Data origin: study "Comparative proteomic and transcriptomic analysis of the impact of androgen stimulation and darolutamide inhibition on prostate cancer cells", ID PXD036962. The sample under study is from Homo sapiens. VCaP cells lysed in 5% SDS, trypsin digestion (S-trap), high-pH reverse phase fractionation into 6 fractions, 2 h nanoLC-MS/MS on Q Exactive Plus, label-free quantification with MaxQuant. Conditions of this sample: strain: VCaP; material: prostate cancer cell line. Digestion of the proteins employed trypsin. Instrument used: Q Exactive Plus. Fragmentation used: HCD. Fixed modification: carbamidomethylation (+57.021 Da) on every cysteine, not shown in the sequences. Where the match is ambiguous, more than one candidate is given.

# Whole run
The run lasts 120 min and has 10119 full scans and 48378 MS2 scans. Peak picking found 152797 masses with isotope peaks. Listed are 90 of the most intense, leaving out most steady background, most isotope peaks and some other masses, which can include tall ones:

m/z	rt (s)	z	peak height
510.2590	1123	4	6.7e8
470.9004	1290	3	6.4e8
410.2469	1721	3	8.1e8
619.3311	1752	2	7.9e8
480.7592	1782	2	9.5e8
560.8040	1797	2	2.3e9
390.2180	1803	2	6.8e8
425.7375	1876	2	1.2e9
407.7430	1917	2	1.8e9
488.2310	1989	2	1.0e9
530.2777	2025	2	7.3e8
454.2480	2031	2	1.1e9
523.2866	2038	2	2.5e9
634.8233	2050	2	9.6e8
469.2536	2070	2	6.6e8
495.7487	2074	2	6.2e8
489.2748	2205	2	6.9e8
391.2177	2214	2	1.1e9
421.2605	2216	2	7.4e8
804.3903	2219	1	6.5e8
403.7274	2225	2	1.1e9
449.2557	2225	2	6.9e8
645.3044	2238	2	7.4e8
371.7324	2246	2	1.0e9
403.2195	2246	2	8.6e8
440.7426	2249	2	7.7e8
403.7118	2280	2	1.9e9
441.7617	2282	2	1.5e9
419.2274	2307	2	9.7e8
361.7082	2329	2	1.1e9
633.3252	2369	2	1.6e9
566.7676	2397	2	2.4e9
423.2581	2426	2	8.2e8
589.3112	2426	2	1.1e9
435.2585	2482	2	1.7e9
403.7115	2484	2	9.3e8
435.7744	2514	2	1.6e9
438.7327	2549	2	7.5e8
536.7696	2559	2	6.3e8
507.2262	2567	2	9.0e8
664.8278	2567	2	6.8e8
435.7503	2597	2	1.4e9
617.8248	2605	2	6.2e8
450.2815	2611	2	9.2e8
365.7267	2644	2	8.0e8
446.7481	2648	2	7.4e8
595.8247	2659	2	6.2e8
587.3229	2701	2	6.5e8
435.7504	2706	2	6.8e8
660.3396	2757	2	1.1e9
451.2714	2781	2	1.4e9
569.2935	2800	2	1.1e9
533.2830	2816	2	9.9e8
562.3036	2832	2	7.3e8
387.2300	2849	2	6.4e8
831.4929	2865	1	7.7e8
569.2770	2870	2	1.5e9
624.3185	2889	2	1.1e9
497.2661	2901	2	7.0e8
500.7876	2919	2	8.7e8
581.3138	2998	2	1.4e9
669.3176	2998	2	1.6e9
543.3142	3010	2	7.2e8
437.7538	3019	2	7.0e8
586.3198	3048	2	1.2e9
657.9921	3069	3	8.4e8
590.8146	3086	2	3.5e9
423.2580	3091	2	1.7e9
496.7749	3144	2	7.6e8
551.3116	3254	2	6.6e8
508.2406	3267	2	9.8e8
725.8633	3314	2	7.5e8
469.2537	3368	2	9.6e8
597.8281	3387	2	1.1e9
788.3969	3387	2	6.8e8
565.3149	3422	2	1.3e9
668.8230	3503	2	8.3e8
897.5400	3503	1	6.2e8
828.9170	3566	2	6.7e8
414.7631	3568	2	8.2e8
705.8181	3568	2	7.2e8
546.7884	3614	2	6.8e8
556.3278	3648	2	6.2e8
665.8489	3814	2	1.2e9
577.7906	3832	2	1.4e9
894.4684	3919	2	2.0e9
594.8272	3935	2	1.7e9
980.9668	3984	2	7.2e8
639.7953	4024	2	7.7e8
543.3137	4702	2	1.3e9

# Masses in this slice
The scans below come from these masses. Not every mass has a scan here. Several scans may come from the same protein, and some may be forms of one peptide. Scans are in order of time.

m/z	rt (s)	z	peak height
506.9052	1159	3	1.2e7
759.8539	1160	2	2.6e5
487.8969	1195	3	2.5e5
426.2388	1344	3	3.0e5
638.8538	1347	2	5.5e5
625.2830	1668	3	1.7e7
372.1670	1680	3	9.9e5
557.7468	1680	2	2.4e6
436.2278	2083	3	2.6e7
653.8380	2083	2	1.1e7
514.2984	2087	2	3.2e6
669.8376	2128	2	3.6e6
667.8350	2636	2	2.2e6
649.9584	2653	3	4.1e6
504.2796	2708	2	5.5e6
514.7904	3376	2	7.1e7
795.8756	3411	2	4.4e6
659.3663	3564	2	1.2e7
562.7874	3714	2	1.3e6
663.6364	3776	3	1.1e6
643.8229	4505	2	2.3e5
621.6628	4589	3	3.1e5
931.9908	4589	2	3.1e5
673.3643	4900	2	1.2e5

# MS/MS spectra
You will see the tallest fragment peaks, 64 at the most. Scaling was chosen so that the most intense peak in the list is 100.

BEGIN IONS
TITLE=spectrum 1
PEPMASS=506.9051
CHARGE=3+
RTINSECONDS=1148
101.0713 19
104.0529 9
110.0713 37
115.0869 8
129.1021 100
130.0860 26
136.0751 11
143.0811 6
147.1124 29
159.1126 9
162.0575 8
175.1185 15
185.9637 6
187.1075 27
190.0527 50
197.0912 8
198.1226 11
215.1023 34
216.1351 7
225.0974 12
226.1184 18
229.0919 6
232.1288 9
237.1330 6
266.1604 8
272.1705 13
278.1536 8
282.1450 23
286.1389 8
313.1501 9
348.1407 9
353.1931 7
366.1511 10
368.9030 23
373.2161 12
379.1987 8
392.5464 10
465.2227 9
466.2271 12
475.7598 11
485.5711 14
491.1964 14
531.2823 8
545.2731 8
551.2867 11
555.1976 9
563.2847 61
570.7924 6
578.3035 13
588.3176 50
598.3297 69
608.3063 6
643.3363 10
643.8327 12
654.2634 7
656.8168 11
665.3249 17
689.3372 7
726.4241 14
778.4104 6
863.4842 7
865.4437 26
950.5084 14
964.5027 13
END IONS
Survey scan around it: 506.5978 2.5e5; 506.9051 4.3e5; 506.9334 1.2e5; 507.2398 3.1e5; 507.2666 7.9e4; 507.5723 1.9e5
Possible peptides:
* (ac)-M(ox)NNHVSSKPSTMK - 99%
Protein: Fatty acid CoA ligase Acsl3 (ACSL3, O95573)
Annotation: 104.0529 = immonium M; 110.0713 = immonium H; 129.1021 = y1-H2O; 130.0860 = y1-NH3; 147.1124 = y1; 162.0575 = a1; 190.0527 = b1; 278.1536 = y2; 282.1450 = y5++; 286.1389 = internal PST; 366.1511 = internal NNH; 379.1987 = y3; 466.2271 = y4; 485.5711 = precursor-CH4SO+++; 491.1964 = b4-CH4SO; 545.2731 = y5-H2O; 551.2867 = y10++; 555.1976 = b4; 563.2847 = y5; 608.3063 = y11++; 654.2634 = b5; 656.8168 = y12-NH3++; 665.3249 = y12++; 778.4104 = y7; 865.4437 = y8; 964.5027 = y9

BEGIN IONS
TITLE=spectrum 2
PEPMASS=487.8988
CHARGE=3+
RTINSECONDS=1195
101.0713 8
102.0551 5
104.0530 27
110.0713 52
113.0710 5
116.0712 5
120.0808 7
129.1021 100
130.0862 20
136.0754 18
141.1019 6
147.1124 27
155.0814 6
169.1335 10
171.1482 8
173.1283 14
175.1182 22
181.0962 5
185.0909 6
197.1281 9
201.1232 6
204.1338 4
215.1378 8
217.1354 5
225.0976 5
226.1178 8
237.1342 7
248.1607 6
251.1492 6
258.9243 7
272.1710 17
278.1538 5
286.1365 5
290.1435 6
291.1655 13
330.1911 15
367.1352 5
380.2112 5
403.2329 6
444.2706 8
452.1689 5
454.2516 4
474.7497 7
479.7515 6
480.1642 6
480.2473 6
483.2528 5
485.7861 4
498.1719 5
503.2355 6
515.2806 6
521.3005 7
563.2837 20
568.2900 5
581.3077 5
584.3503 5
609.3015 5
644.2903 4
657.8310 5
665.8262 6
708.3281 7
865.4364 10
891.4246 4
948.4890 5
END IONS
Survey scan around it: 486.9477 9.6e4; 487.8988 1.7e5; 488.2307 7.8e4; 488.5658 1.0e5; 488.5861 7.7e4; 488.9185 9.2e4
Compared with scan 1, this peptide measures about 57.02 Da lighter. The peaks in common include that scan's y1, y2, y5 and y8. Shifted by that mass: scan 1's b4 to 498.1719.
Possible peptides:
* MNN(deam)HVSSKPSTMK - 55%
* MN(deam)NHVSSKPSTMK - 45%
Too few site-determining ions to place the modification firmly.
Protein: Fatty acid CoA ligase Acsl3 (ACSL3, O95573)
Annotation (best match): 104.0530 = immonium M; 110.0713 = immonium H; 129.1021 = y1-H2O; 130.0862 = y1-NH3; 147.1124 = y1; 181.0962 = y3-H2O++; 278.1538 = y2; 286.1365 = internal PST; 367.1352 = internal NN(deam)H; 480.1642 = b4-H2O; 498.1719 = b4; 563.2837 = y5; 665.8262 = y12++; 865.4364 = y8

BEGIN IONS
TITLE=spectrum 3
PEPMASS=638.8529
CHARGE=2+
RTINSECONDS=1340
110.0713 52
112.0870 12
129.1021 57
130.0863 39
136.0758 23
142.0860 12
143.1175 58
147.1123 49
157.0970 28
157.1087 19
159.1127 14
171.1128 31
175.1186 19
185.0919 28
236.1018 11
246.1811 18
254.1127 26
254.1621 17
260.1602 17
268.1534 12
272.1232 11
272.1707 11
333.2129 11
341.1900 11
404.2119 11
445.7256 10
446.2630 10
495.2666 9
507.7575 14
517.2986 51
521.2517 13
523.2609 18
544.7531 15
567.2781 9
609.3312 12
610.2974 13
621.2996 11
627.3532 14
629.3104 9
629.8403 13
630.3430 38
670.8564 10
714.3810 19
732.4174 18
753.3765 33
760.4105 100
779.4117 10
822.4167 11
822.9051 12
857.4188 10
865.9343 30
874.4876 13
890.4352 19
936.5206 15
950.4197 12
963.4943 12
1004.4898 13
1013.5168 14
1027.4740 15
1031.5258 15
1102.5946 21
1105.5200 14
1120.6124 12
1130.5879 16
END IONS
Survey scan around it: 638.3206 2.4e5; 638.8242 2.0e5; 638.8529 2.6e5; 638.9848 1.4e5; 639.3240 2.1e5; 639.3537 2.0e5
Possible peptides:
* RPSPPPQPSSVK - 99%
Protein: Isoform 2 of Protein KIBRA (WWC1, Q8IX03-2)
Annotation: 112.0870 = immonium R-NH3; 129.1021 = y1-H2O; 130.0863 = y1-NH3; 147.1123 = y1; 246.1811 = y2; 254.1127 = internal PSS-H2O; 254.1621 = b2; 272.1232 = internal PSS; 333.2129 = y3; 341.1900 = b3; 507.7575 = b10-NH3++; 517.2986 = y5; 627.3532 = y6-H2O; 629.8403 = precursor-H2O++; 630.3430 = precursor-NH3++; 732.4174 = a7; 760.4105 = b7; 936.5206 = y9; 1013.5168 = b10-H2O; 1031.5258 = b10; 1102.5946 = y11-H2O; 1120.6124 = y11; 1130.5879 = b11

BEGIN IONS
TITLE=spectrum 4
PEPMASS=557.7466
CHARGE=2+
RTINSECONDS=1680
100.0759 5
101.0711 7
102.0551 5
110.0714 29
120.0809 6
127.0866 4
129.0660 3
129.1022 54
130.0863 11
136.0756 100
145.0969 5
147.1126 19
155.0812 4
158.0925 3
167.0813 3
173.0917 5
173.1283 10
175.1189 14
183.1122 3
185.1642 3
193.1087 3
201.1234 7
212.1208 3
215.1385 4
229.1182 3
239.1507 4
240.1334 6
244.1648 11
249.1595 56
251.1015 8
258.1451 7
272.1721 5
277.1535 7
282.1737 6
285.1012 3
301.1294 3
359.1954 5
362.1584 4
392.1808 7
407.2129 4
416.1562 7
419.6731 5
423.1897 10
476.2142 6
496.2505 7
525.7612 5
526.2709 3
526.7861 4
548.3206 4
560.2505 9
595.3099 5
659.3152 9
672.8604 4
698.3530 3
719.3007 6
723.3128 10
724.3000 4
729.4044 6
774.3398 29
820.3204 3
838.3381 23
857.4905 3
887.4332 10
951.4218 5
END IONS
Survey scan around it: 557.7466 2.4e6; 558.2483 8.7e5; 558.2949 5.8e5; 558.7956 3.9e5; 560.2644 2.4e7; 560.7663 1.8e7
Possible peptides:
* YLDYHM(ox)EK - 99%
Protein: Arsenite methyltransferase (AS3MT, Q9HBK9)
Annotation: 102.0551 = immonium E; 110.0714 = immonium H; 129.1022 = y1-H2O; 130.0863 = y1-NH3; 136.0756 = immonium Y; 147.1126 = y1; 201.1234 = internal LD-CO; 229.1182 = internal LD; 249.1595 = a2; 258.1451 = y2-H2O; 277.1535 = b2; 285.1012 = internal HM(ox); 301.1294 = internal YH; 362.1584 = y5++; 392.1808 = b3; 416.1562 = internal DYH; 419.6731 = y6++; 423.1897 = y3; 476.2142 = y7++; 496.2505 = y4-CH4SO; 560.2505 = y4; 659.3152 = y5-CH4SO; 723.3128 = y5; 774.3398 = y6-CH4SO; 820.3204 = y6-H2O; 838.3381 = y6; 951.4218 = y7

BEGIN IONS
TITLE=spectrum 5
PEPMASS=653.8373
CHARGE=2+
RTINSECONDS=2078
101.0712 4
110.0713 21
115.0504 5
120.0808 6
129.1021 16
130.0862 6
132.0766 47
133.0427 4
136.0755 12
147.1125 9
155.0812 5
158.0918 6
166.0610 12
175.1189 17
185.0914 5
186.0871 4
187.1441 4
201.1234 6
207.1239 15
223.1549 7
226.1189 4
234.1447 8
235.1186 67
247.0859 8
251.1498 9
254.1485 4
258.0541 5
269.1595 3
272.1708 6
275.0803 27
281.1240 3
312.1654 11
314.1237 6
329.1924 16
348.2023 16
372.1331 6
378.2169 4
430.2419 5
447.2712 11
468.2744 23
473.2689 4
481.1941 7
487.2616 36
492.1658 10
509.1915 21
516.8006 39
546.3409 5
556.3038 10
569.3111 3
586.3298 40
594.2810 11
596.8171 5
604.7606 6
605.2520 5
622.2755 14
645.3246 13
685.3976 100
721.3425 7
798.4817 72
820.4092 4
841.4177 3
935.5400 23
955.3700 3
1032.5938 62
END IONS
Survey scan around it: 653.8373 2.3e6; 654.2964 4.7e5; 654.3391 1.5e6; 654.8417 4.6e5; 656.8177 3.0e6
Possible peptides:
* NCPHIVVGTPGR - 99%
Protein: Spliceosome RNA helicase DDX39B (DDX39B, Q13838)
Annotation: 110.0713 = immonium H; 133.0427 = immonium C(cam); 155.0812 = internal PG; 158.0918 = y1-NH3; 175.1189 = y1; 207.1239 = internal PH-CO; 223.1549 = internal HI-CO; 235.1186 = internal PH; 247.0859 = a2; 251.1498 = internal HI; 258.0541 = b2-NH3; 275.0803 = b2; 312.1654 = y3-NH3; 329.1924 = y3; 348.2023 = internal PHI; 372.1331 = b3; 430.2419 = y4; 447.2712 = internal PHIV; 468.2744 = y9++; 481.1941 = a4; 487.2616 = y5; 492.1658 = b4-NH3; 509.1915 = b4; 516.8006 = y10++; 546.3409 = internal PHIVV; 586.3298 = y6; 594.2810 = a5; 596.8171 = y11++; 605.2520 = b5-NH3; 622.2755 = b5; 645.3246 = precursor-NH3++; 685.3976 = y7; 721.3425 = b6; 798.4817 = y8; 820.4092 = b7; 935.5400 = y9; 1032.5938 = y10

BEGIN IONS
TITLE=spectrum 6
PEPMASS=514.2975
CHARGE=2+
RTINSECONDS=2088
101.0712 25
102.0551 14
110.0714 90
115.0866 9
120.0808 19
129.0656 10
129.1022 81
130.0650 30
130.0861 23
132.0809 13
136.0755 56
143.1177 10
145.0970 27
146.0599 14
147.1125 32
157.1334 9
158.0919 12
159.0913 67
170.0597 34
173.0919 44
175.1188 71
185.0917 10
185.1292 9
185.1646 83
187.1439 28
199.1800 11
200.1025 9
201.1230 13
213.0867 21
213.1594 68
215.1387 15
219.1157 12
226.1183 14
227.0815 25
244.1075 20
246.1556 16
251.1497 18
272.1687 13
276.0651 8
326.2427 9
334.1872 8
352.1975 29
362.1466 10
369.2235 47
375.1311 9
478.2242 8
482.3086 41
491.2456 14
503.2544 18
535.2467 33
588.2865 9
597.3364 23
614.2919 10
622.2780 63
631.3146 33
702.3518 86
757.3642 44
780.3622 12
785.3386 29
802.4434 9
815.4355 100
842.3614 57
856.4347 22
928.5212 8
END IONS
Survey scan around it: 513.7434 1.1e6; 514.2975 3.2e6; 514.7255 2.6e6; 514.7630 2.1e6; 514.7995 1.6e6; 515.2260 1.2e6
Possible peptides:
* VLLAQQEAR - 99%
Protein: Leukocyte receptor cluster member 1 (LENG1, Q96BZ8)
Annotation: 101.0712 = immonium Q; 102.0551 = immonium E; 158.0919 = y1-NH3; 175.1188 = y1; 185.1646 = a2; 213.1594 = b2; 246.1556 = y2; 326.2427 = b3; 503.2544 = y4; 614.2919 = y5-NH3; 631.3146 = y5; 702.3518 = y6; 815.4355 = y7; 928.5212 = y8
Probably co-isolated: TAVCDIPPR, charge 2, m/z 514.76; its peaks: 173.0919 = b2; 272.1687 = y2; 369.2235 = y3; 482.3086 = y4; 597.3364 = y5; 757.3642 = y6; 856.4347 = y7

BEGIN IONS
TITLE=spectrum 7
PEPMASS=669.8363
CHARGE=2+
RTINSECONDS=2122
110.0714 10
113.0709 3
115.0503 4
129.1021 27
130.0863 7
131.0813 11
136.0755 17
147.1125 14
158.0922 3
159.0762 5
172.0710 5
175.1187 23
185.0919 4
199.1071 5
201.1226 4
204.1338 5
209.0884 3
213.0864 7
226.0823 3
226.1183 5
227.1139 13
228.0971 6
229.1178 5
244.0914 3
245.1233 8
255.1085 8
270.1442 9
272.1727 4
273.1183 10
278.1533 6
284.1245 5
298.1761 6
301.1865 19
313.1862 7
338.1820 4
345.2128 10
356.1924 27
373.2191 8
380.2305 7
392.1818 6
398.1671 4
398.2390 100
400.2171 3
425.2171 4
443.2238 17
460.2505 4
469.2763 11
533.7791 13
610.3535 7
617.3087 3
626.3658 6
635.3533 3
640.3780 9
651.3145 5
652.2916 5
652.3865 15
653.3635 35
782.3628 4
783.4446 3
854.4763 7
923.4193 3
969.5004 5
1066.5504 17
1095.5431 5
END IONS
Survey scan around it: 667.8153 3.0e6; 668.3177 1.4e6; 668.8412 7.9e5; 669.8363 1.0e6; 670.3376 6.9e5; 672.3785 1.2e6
Possible peptides:
* GGGTPDANSLAPPGK - 99%
Protein: Pygopus homolog 2 (PYGO2, Q9BRQ0)
Annotation: 115.0503 = b2; 129.1021 = y1-H2O; 130.0863 = y1-NH3; 147.1125 = y1; 172.0710 = b3; 204.1338 = y2; 245.1233 = a4; 255.1085 = b4-H2O; 273.1183 = b4; 284.1245 = internal PDA; 301.1865 = y3; 380.2305 = y4-H2O; 398.1671 = internal PDAN; 398.2390 = y4; 469.2763 = y5; 533.7791 = y11++; 854.4763 = y9; 923.4193 = b11-H2O; 969.5004 = y10; 1066.5504 = y11

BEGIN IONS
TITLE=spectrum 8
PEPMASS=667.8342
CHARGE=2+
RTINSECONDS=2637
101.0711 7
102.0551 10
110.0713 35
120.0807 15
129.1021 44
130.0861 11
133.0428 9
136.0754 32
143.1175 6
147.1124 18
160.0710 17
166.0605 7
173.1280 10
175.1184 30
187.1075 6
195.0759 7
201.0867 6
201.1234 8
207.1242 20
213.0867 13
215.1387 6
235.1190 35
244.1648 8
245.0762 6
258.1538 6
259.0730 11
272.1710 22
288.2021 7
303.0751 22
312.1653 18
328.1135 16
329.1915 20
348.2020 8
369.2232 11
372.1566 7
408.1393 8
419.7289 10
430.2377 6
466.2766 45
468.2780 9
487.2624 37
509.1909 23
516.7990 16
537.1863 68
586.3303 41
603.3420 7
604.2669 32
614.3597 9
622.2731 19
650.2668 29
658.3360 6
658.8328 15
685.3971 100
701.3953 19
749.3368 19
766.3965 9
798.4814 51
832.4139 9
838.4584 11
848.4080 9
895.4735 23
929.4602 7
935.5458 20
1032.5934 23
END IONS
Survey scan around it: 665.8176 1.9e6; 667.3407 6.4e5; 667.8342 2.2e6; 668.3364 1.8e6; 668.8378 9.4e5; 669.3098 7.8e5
Compared with scan 5, the neutral mass is about 27.99 Da heavier. Shared peaks include scan 5's y5, y6, y7, y8, y9, y9++, y10 and y10++. Moved by the same mass: scan 5's b2 to 303.0751, b4 to 537.1863, b5 to 650.2668, b6 to 749.3368, b7 to 848.4080.
Possible peptides:
* (fo)-NCPHIVVGTPGR - 90%
Protein: Spliceosome RNA helicase DDX39B (DDX39B, Q13838)
Annotation: 110.0713 = immonium H; 133.0428 = immonium C(cam); 175.1184 = y1; 207.1242 = internal PH-CO; 235.1190 = internal PH; 303.0751 = b2; 312.1653 = y3-NH3; 329.1915 = y3; 348.2020 = internal PHI; 430.2377 = y4; 468.2780 = y9++; 487.2624 = y5; 509.1909 = a4; 516.7990 = y10++; 537.1863 = b4; 586.3303 = y6; 622.2731 = a5; 650.2668 = b5; 658.8328 = precursor-H2O++; 685.3971 = y7; 749.3368 = b6; 798.4814 = y8; 848.4080 = b7; 935.5458 = y9; 1032.5934 = y10

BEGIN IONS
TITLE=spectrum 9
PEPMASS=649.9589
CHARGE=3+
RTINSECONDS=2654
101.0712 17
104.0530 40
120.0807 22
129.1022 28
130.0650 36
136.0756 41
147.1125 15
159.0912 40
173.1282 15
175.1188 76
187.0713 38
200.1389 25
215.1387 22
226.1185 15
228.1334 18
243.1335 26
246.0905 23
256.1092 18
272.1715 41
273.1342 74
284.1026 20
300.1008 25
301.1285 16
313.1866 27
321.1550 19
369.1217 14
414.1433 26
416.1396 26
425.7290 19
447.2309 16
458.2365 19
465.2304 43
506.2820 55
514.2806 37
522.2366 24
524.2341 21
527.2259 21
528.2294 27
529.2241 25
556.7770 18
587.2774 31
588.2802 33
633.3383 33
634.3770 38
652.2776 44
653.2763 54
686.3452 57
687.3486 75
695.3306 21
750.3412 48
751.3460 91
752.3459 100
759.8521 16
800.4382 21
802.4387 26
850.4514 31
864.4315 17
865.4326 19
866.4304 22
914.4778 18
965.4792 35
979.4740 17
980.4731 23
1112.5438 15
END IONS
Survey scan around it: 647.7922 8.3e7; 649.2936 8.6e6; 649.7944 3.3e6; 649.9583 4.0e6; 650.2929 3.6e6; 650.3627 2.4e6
Possible peptides:
* NWEEGGYFN(deam)TDKPHPR - 99%
Protein: Fatty acid CoA ligase Acsl3 (ACSL3, O95573)
Annotation: 120.0807 = immonium F; 136.0756 = immonium Y; 159.0912 = immonium W; 175.1188 = y1; 272.1715 = y2; 273.1342 = a2; 284.1026 = b2-NH3; 301.1285 = b2; 425.7290 = y7++; 506.2820 = y4; 556.7770 = y9++; 634.3770 = y5; 695.3306 = y12++; 759.8521 = y13++; 850.4514 = y7; 965.4792 = y8; 1112.5438 = y9

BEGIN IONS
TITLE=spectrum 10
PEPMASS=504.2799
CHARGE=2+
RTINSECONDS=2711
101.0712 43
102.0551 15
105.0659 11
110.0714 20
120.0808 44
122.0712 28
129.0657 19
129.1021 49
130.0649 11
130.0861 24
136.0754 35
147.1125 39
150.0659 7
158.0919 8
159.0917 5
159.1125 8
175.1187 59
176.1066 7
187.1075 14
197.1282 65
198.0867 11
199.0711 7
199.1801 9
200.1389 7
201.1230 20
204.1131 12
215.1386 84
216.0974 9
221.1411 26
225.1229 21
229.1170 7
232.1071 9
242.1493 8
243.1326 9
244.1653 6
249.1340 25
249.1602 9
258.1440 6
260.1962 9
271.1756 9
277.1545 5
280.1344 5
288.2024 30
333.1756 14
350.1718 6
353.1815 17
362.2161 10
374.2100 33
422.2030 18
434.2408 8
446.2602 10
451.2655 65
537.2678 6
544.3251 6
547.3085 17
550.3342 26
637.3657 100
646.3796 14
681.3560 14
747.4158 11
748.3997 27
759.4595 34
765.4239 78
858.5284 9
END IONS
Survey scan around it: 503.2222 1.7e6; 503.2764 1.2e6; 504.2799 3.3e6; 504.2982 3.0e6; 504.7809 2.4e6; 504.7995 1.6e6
Possible peptides:
* EIQSVYIR - 99%
Protein: Pygopus homolog 2 (PYGO2, Q9BRQ0)
Annotation: 101.0712 = immonium Q; 102.0551 = a1; 136.0754 = immonium Y; 158.0919 = y1-NH3; 159.1125 = internal SV-CO; 175.1187 = y1; 187.1075 = internal SV; 198.0867 = internal QS-H2O; 215.1386 = a2; 216.0974 = internal QS; 225.1229 = b2-H2O; 242.1493 = internal IQ; 243.1326 = b2; 249.1602 = internal YI-CO; 271.1756 = y2-NH3; 277.1545 = internal YI; 288.2024 = y2; 350.1718 = internal SVY; 353.1815 = b3-H2O; 374.2100 = y6-H2O++; 434.2408 = y3-NH3; 451.2655 = y3; 550.3342 = y4; 637.3657 = y5; 747.4158 = y6-H2O; 748.3997 = y6-NH3; 765.4239 = y6

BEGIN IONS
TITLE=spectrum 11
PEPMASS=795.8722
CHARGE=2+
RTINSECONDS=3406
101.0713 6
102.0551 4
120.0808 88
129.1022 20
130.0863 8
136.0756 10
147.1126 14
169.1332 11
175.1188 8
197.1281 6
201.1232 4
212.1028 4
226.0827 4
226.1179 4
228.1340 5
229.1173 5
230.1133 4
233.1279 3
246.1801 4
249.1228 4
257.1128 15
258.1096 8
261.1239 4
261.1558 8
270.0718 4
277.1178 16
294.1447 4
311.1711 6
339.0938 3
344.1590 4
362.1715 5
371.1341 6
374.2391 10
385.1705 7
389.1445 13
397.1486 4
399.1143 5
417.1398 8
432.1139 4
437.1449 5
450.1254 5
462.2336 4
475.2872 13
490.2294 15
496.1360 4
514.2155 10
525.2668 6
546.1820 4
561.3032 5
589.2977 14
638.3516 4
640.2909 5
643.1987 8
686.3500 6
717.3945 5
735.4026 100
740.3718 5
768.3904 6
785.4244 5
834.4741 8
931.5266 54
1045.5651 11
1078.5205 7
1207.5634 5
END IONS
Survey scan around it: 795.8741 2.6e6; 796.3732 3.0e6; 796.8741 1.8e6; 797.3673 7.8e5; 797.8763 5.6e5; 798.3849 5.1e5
Possible peptides:
* D(-h2o)GDFENPVPYTGAVK - 45%
* DGD(-h2o)FENPVPYTGAVK - 45%
Too few site-determining ions to place the modification firmly.
Protein: Endoplasmic reticulum resident protein 29 (ERP29, P30040)
Annotation (best match): 102.0551 = immonium E; 120.0808 = immonium F; 129.1022 = y1-H2O; 130.0863 = y1-NH3; 136.0756 = immonium Y; 147.1126 = y1; 169.1332 = internal PV-CO; 197.1281 = internal PV; 212.1028 = internal NP; 228.1340 = internal GAV; 230.1133 = internal TGA; 233.1279 = internal PY-CO; 246.1801 = y2; 249.1228 = internal FE-CO; 261.1239 = internal PY; 270.0718 = b3; 277.1178 = internal FE; 311.1711 = internal NPV; 344.1590 = internal PYT-H2O; 362.1715 = internal PYT; 374.2391 = y4; 389.1445 = a4; 417.1398 = b4; 475.2872 = y5; 490.2294 = internal PYTGA; 546.1820 = b5; 589.2977 = internal PYTGAV; 638.3516 = y6; 643.1987 = b6-NH3; 717.3945 = y7-H2O; 735.4026 = y7; 834.4741 = y8; 931.5266 = y9; 1045.5651 = y10

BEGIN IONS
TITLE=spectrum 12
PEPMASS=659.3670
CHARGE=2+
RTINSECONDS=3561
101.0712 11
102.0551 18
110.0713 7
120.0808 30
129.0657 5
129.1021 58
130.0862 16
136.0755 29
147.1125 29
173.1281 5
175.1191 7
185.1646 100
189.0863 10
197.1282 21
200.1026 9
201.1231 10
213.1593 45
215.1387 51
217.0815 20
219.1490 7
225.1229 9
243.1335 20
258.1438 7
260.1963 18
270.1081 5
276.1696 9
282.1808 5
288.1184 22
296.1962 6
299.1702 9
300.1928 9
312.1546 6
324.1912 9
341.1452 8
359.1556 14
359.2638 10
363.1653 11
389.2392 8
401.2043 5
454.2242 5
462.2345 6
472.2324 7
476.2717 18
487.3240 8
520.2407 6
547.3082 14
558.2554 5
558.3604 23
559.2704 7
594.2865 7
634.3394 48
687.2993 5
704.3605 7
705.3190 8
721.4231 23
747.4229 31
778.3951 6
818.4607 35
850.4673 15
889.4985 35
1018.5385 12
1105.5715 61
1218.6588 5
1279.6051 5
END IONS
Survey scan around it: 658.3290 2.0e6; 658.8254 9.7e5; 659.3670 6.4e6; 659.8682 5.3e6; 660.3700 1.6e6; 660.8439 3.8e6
Possible peptides:
* VLSEAAISASLEK - 99%
Protein: Fatty acid CoA ligase Acsl3 (ACSL3, O95573)
Annotation: 102.0551 = immonium E; 129.1021 = y1-H2O; 130.0862 = y1-NH3; 147.1125 = y1; 173.1281 = internal LS-CO; 185.1646 = a2; 189.0863 = internal SE-CO; 201.1231 = internal LS; 213.1593 = b2; 215.1387 = internal LE-CO; 217.0815 = internal SE; 225.1229 = internal LE-H2O; 243.1335 = internal LE; 258.1438 = y2-H2O; 270.1081 = internal SEA-H2O; 282.1808 = b3-H2O; 288.1184 = internal SEA; 300.1928 = b3; 359.1556 = internal SEAA; 389.2392 = y3; 401.2043 = internal LSEA; 476.2717 = y4; 547.3082 = y5; 634.3394 = y6; 747.4229 = y7; 818.4607 = y8; 889.4985 = y9; 1018.5385 = y10; 1105.5715 = y11; 1218.6588 = y12

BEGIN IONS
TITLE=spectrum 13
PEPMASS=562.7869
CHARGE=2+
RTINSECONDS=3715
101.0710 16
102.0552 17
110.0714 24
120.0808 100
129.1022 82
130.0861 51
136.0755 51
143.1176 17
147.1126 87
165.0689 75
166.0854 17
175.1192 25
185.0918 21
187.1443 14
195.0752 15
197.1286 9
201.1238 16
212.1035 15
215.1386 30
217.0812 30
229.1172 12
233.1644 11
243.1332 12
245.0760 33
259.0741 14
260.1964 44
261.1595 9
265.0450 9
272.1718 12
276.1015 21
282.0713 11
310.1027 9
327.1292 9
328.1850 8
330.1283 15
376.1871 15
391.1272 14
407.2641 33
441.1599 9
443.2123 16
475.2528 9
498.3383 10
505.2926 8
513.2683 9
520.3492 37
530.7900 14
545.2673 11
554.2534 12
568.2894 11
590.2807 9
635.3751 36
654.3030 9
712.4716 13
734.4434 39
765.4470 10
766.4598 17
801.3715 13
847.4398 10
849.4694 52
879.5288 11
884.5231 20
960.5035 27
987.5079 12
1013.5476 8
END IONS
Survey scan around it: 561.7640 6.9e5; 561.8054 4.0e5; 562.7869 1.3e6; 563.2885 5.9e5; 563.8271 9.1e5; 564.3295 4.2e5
Possible peptides:
* M(ox)QDVDLFIK - 99%
Protein: O-phosphoseryl-tRNA(Sec) selenium transferase (SEPSECS, Q9HD40)
Annotation: 101.0710 = immonium Q; 120.0808 = immonium F; 129.1022 = y1-H2O; 130.0861 = y1-NH3; 147.1126 = y1; 212.1035 = b2-CH4SO; 259.0741 = b2-NH3; 260.1964 = y2; 276.1015 = b2; 327.1292 = b3-CH4SO; 328.1850 = internal VDL; 330.1283 = internal DVD; 376.1871 = internal DLF; 391.1272 = b3; 407.2641 = y3; 443.2123 = internal DVDL; 475.2528 = internal VDLF; 520.3492 = y4; 530.7900 = precursor-CH4SO++; 635.3751 = y5; 734.4434 = y6; 801.3715 = b7-CH4SO; 849.4694 = y7; 960.5035 = y8-NH3

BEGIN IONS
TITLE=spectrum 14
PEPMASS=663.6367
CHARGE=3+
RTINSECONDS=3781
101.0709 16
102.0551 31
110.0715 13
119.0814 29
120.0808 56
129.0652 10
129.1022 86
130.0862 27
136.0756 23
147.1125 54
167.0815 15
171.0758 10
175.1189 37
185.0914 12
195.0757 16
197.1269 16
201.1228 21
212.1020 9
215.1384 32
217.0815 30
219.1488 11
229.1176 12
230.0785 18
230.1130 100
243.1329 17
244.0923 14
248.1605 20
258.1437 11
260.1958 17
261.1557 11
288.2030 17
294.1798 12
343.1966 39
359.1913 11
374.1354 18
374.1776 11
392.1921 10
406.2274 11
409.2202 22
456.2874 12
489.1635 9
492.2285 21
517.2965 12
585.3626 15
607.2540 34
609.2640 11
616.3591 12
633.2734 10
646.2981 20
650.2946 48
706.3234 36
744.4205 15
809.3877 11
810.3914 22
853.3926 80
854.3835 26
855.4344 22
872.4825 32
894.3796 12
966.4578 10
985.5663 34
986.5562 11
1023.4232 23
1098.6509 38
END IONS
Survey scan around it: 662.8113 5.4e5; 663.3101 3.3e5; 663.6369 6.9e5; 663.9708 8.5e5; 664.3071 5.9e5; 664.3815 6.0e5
Possible peptides:
* KFMQDPM(ox)EIFVDDETK - 99%
Protein: Spliceosome RNA helicase DDX39B (DDX39B, Q13838)
Annotation: 101.0709 = immonium Q; 102.0551 = immonium E; 120.0808 = immonium F; 129.1022 = y1-H2O; 130.0862 = y1-NH3; 147.1125 = y1; 248.1605 = y2; 359.1913 = y3-H2O; 374.1354 = internal PM(ox)E; 374.1776 = b6++; 489.1635 = internal DPM(ox)E; 492.2285 = y4; 607.2540 = y5; 633.2734 = b5-NH3; 650.2946 = b5; 706.3234 = y6; 853.3926 = y7; 894.3796 = b7; 1023.4232 = b8
Probably co-isolated: TQLIQQVEQLK, charge 2, m/z 664.38; its peaks: 230.1130 = b2; 260.1958 = y2; 343.1966 = b3; 517.2965 = y4; 744.4205 = y6; 872.4825 = y7; 985.5663 = y8; 1098.6509 = y9

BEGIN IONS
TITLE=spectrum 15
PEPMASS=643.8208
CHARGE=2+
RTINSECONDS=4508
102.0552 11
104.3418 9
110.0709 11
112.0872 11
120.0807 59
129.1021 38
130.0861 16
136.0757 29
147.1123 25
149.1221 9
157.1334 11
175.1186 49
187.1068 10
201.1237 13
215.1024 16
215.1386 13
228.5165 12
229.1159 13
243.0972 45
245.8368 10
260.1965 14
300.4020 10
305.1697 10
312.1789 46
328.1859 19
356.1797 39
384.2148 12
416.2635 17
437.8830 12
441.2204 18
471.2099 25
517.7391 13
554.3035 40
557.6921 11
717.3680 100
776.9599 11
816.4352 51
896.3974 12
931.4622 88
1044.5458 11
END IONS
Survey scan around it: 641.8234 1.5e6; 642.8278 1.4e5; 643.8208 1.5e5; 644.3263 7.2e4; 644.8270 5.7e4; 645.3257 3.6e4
Possible peptides:
* (fo)-DVLDVYIEHR - 85%
Protein: DNA replication licensing factor MCM7 (MCM7, P33993)
Annotation: 102.0552 = immonium E; 110.0709 = immonium H; 112.0872 = immonium R-NH3; 136.0757 = immonium Y; 175.1186 = y1; 201.1237 = internal LD-CO; 215.1024 = a2; 229.1159 = internal LD; 243.0972 = b2; 312.1789 = y2; 328.1859 = a3; 356.1797 = b3; 441.2204 = y3; 471.2099 = b4; 554.3035 = y4; 717.3680 = y5; 816.4352 = y6; 931.4622 = y7; 1044.5458 = y8

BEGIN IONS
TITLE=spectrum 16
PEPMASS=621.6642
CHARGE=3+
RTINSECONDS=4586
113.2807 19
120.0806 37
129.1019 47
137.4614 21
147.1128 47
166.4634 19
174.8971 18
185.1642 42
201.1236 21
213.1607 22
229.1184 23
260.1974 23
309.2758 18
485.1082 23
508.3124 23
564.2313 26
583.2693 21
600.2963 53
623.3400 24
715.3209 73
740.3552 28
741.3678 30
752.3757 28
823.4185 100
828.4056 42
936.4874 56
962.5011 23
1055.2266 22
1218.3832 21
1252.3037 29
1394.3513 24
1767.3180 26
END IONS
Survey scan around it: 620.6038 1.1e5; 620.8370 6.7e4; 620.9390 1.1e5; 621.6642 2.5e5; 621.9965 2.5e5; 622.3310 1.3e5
Possible peptides:
* DIKDENIVIAEDFTIK - 99%
Protein: PAS domain-containing serine/threonine-protein kinase (PASK, Q96RG2)
Annotation: 120.0806 = immonium F; 129.1019 = y1-H2O; 147.1128 = y1; 185.1642 = internal IV-CO; 201.1236 = a2; 213.1607 = internal IV; 229.1184 = b2; 260.1974 = y2; 508.3124 = y4; 583.2693 = b5-H2O; 623.3400 = y5; 715.3209 = b6; 752.3757 = y6; 823.4185 = y7; 828.4056 = b7; 936.4874 = y8

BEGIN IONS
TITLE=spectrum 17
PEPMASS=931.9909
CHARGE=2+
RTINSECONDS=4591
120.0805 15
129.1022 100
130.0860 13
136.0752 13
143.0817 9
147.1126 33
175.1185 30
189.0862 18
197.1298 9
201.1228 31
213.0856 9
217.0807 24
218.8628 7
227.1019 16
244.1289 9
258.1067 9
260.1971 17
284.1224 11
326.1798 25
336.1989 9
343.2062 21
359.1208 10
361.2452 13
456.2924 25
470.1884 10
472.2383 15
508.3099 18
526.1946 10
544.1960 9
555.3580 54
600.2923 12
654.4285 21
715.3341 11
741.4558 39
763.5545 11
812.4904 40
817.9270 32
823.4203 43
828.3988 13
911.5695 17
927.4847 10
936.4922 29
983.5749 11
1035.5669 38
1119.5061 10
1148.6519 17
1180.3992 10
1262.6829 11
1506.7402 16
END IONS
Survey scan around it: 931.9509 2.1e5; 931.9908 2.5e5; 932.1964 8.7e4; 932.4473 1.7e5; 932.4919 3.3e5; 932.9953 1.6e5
Same neutral mass as scan 16, in a different charge state and at about the same time. Recurring here: scan 16's b6, b7, y1, y2, y4, y7 and y8.
Possible peptides:
* DIKDENIVIAEDFTIK - 99%
Protein: PAS domain-containing serine/threonine-protein kinase (PASK, Q96RG2)
Annotation: 120.0805 = immonium F; 129.1022 = y1-H2O; 130.0860 = y1-NH3; 147.1126 = y1; 201.1228 = a2; 260.1971 = y2; 359.1208 = internal DEN; 361.2452 = y3; 472.2383 = b4; 508.3099 = y4; 715.3341 = b6; 817.9270 = y14++; 823.4203 = y7; 828.3988 = b7; 927.4847 = b8; 936.4922 = y8; 1035.5669 = y9; 1148.6519 = y10; 1262.6829 = y11; 1506.7402 = y13

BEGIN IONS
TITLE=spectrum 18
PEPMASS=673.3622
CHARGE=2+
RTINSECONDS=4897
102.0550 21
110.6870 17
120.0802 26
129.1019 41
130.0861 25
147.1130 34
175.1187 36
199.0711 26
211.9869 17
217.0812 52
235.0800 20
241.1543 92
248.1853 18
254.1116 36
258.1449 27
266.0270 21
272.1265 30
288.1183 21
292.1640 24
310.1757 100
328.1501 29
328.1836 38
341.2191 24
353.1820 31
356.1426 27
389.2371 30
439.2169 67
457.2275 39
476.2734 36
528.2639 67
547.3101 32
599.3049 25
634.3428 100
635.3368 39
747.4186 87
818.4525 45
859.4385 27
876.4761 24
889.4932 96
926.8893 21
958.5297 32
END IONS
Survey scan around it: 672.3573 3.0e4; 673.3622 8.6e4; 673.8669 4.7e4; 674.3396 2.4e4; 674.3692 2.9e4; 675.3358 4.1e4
Compared with scan 12, this peptide measures about 27.99 Da heavier. Recurring here: scan 12's y1, y3, y4, y5, y6, y7, y8 and y9. Moved by the same mass: that scan's b2 to 241.1543, b3 to 328.1836.
Possible peptides:
* (fo)-VLSEAAISASLEK - 90%
Protein: Fatty acid CoA ligase Acsl3 (ACSL3, O95573)
Annotation: 102.0550 = immonium E; 129.1019 = y1-H2O; 130.0861 = y1-NH3; 147.1130 = y1; 199.0711 = internal SE-H2O; 217.0812 = internal SE; 241.1543 = b2; 258.1449 = y2-H2O; 288.1183 = internal SEA; 310.1757 = b3-H2O; 328.1836 = b3; 389.2371 = y3; 439.2169 = b4-H2O; 457.2275 = b4; 476.2734 = y4; 528.2639 = b5; 547.3101 = y5; 599.3049 = b6; 634.3428 = y6; 747.4186 = y7; 818.4525 = y8; 889.4932 = y9

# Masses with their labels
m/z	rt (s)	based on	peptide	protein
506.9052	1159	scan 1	(ac)-M(ox)NNHVSSKPSTMK	ACSL3
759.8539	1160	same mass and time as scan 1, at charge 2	(ac)-M(ox)NNHVSSKPSTMK	ACSL3
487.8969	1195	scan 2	MNN(deam)HVSSKPSTMK (site uncertain)	ACSL3
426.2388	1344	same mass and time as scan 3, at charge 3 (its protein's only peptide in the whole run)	RPSPPPQPSSVK	WWC1 (rests on one peptide)
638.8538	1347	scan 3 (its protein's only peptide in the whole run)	RPSPPPQPSSVK	WWC1 (rests on one peptide)
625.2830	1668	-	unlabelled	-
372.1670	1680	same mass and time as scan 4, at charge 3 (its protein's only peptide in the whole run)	YLDYHM(ox)EK	AS3MT (rests on one peptide)
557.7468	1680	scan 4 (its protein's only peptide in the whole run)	YLDYHM(ox)EK	AS3MT (rests on one peptide)
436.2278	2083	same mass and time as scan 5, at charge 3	NCPHIVVGTPGR	DDX39B
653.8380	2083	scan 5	NCPHIVVGTPGR	DDX39B
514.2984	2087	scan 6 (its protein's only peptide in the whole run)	VLLAQQEAR	LENG1 (rests on one peptide)
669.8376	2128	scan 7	GGGTPDANSLAPPGK	PYGO2
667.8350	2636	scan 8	(fo)-NCPHIVVGTPGR	DDX39B
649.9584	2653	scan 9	NWEEGGYFN(deam)TDKPHPR	ACSL3
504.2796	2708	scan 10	EIQSVYIR	PYGO2
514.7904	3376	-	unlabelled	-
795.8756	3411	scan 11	D(-h2o)GDFENPVPYTGAVK (site uncertain)	ERP29
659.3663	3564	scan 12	VLSEAAISASLEK	ACSL3
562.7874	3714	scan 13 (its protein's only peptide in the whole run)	M(ox)QDVDLFIK	SEPSECS (rests on one peptide)
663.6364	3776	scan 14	KFMQDPM(ox)EIFVDDETK	DDX39B
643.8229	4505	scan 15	(fo)-DVLDVYIEHR	MCM7
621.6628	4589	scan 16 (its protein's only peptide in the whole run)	DIKDENIVIAEDFTIK	PASK (rests on one peptide)
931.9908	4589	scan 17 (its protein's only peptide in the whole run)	DIKDENIVIAEDFTIK	PASK (rests on one peptide)
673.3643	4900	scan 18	(fo)-VLSEAAISASLEK	ACSL3

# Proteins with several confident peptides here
- Scans 1, 2, 9, 12 and 18: 3 peptides of Fatty acid CoA ligase Acsl3 (ACSL3, O95573). These scans cover residues 1-13, 510-525 and 661-673 of its 720 residues.
- Scans 5, 8 and 14: 2 peptides of Spliceosome RNA helicase DDX39B (DDX39B, Q13838). These scans cover residues 164-175 and 241-256 of its 428 residues.
- Scans 7 and 10: 2 peptides of Pygopus homolog 2 (PYGO2, Q9BRQ0). These scans cover residues 299-313 and 387-394 of its 406 residues.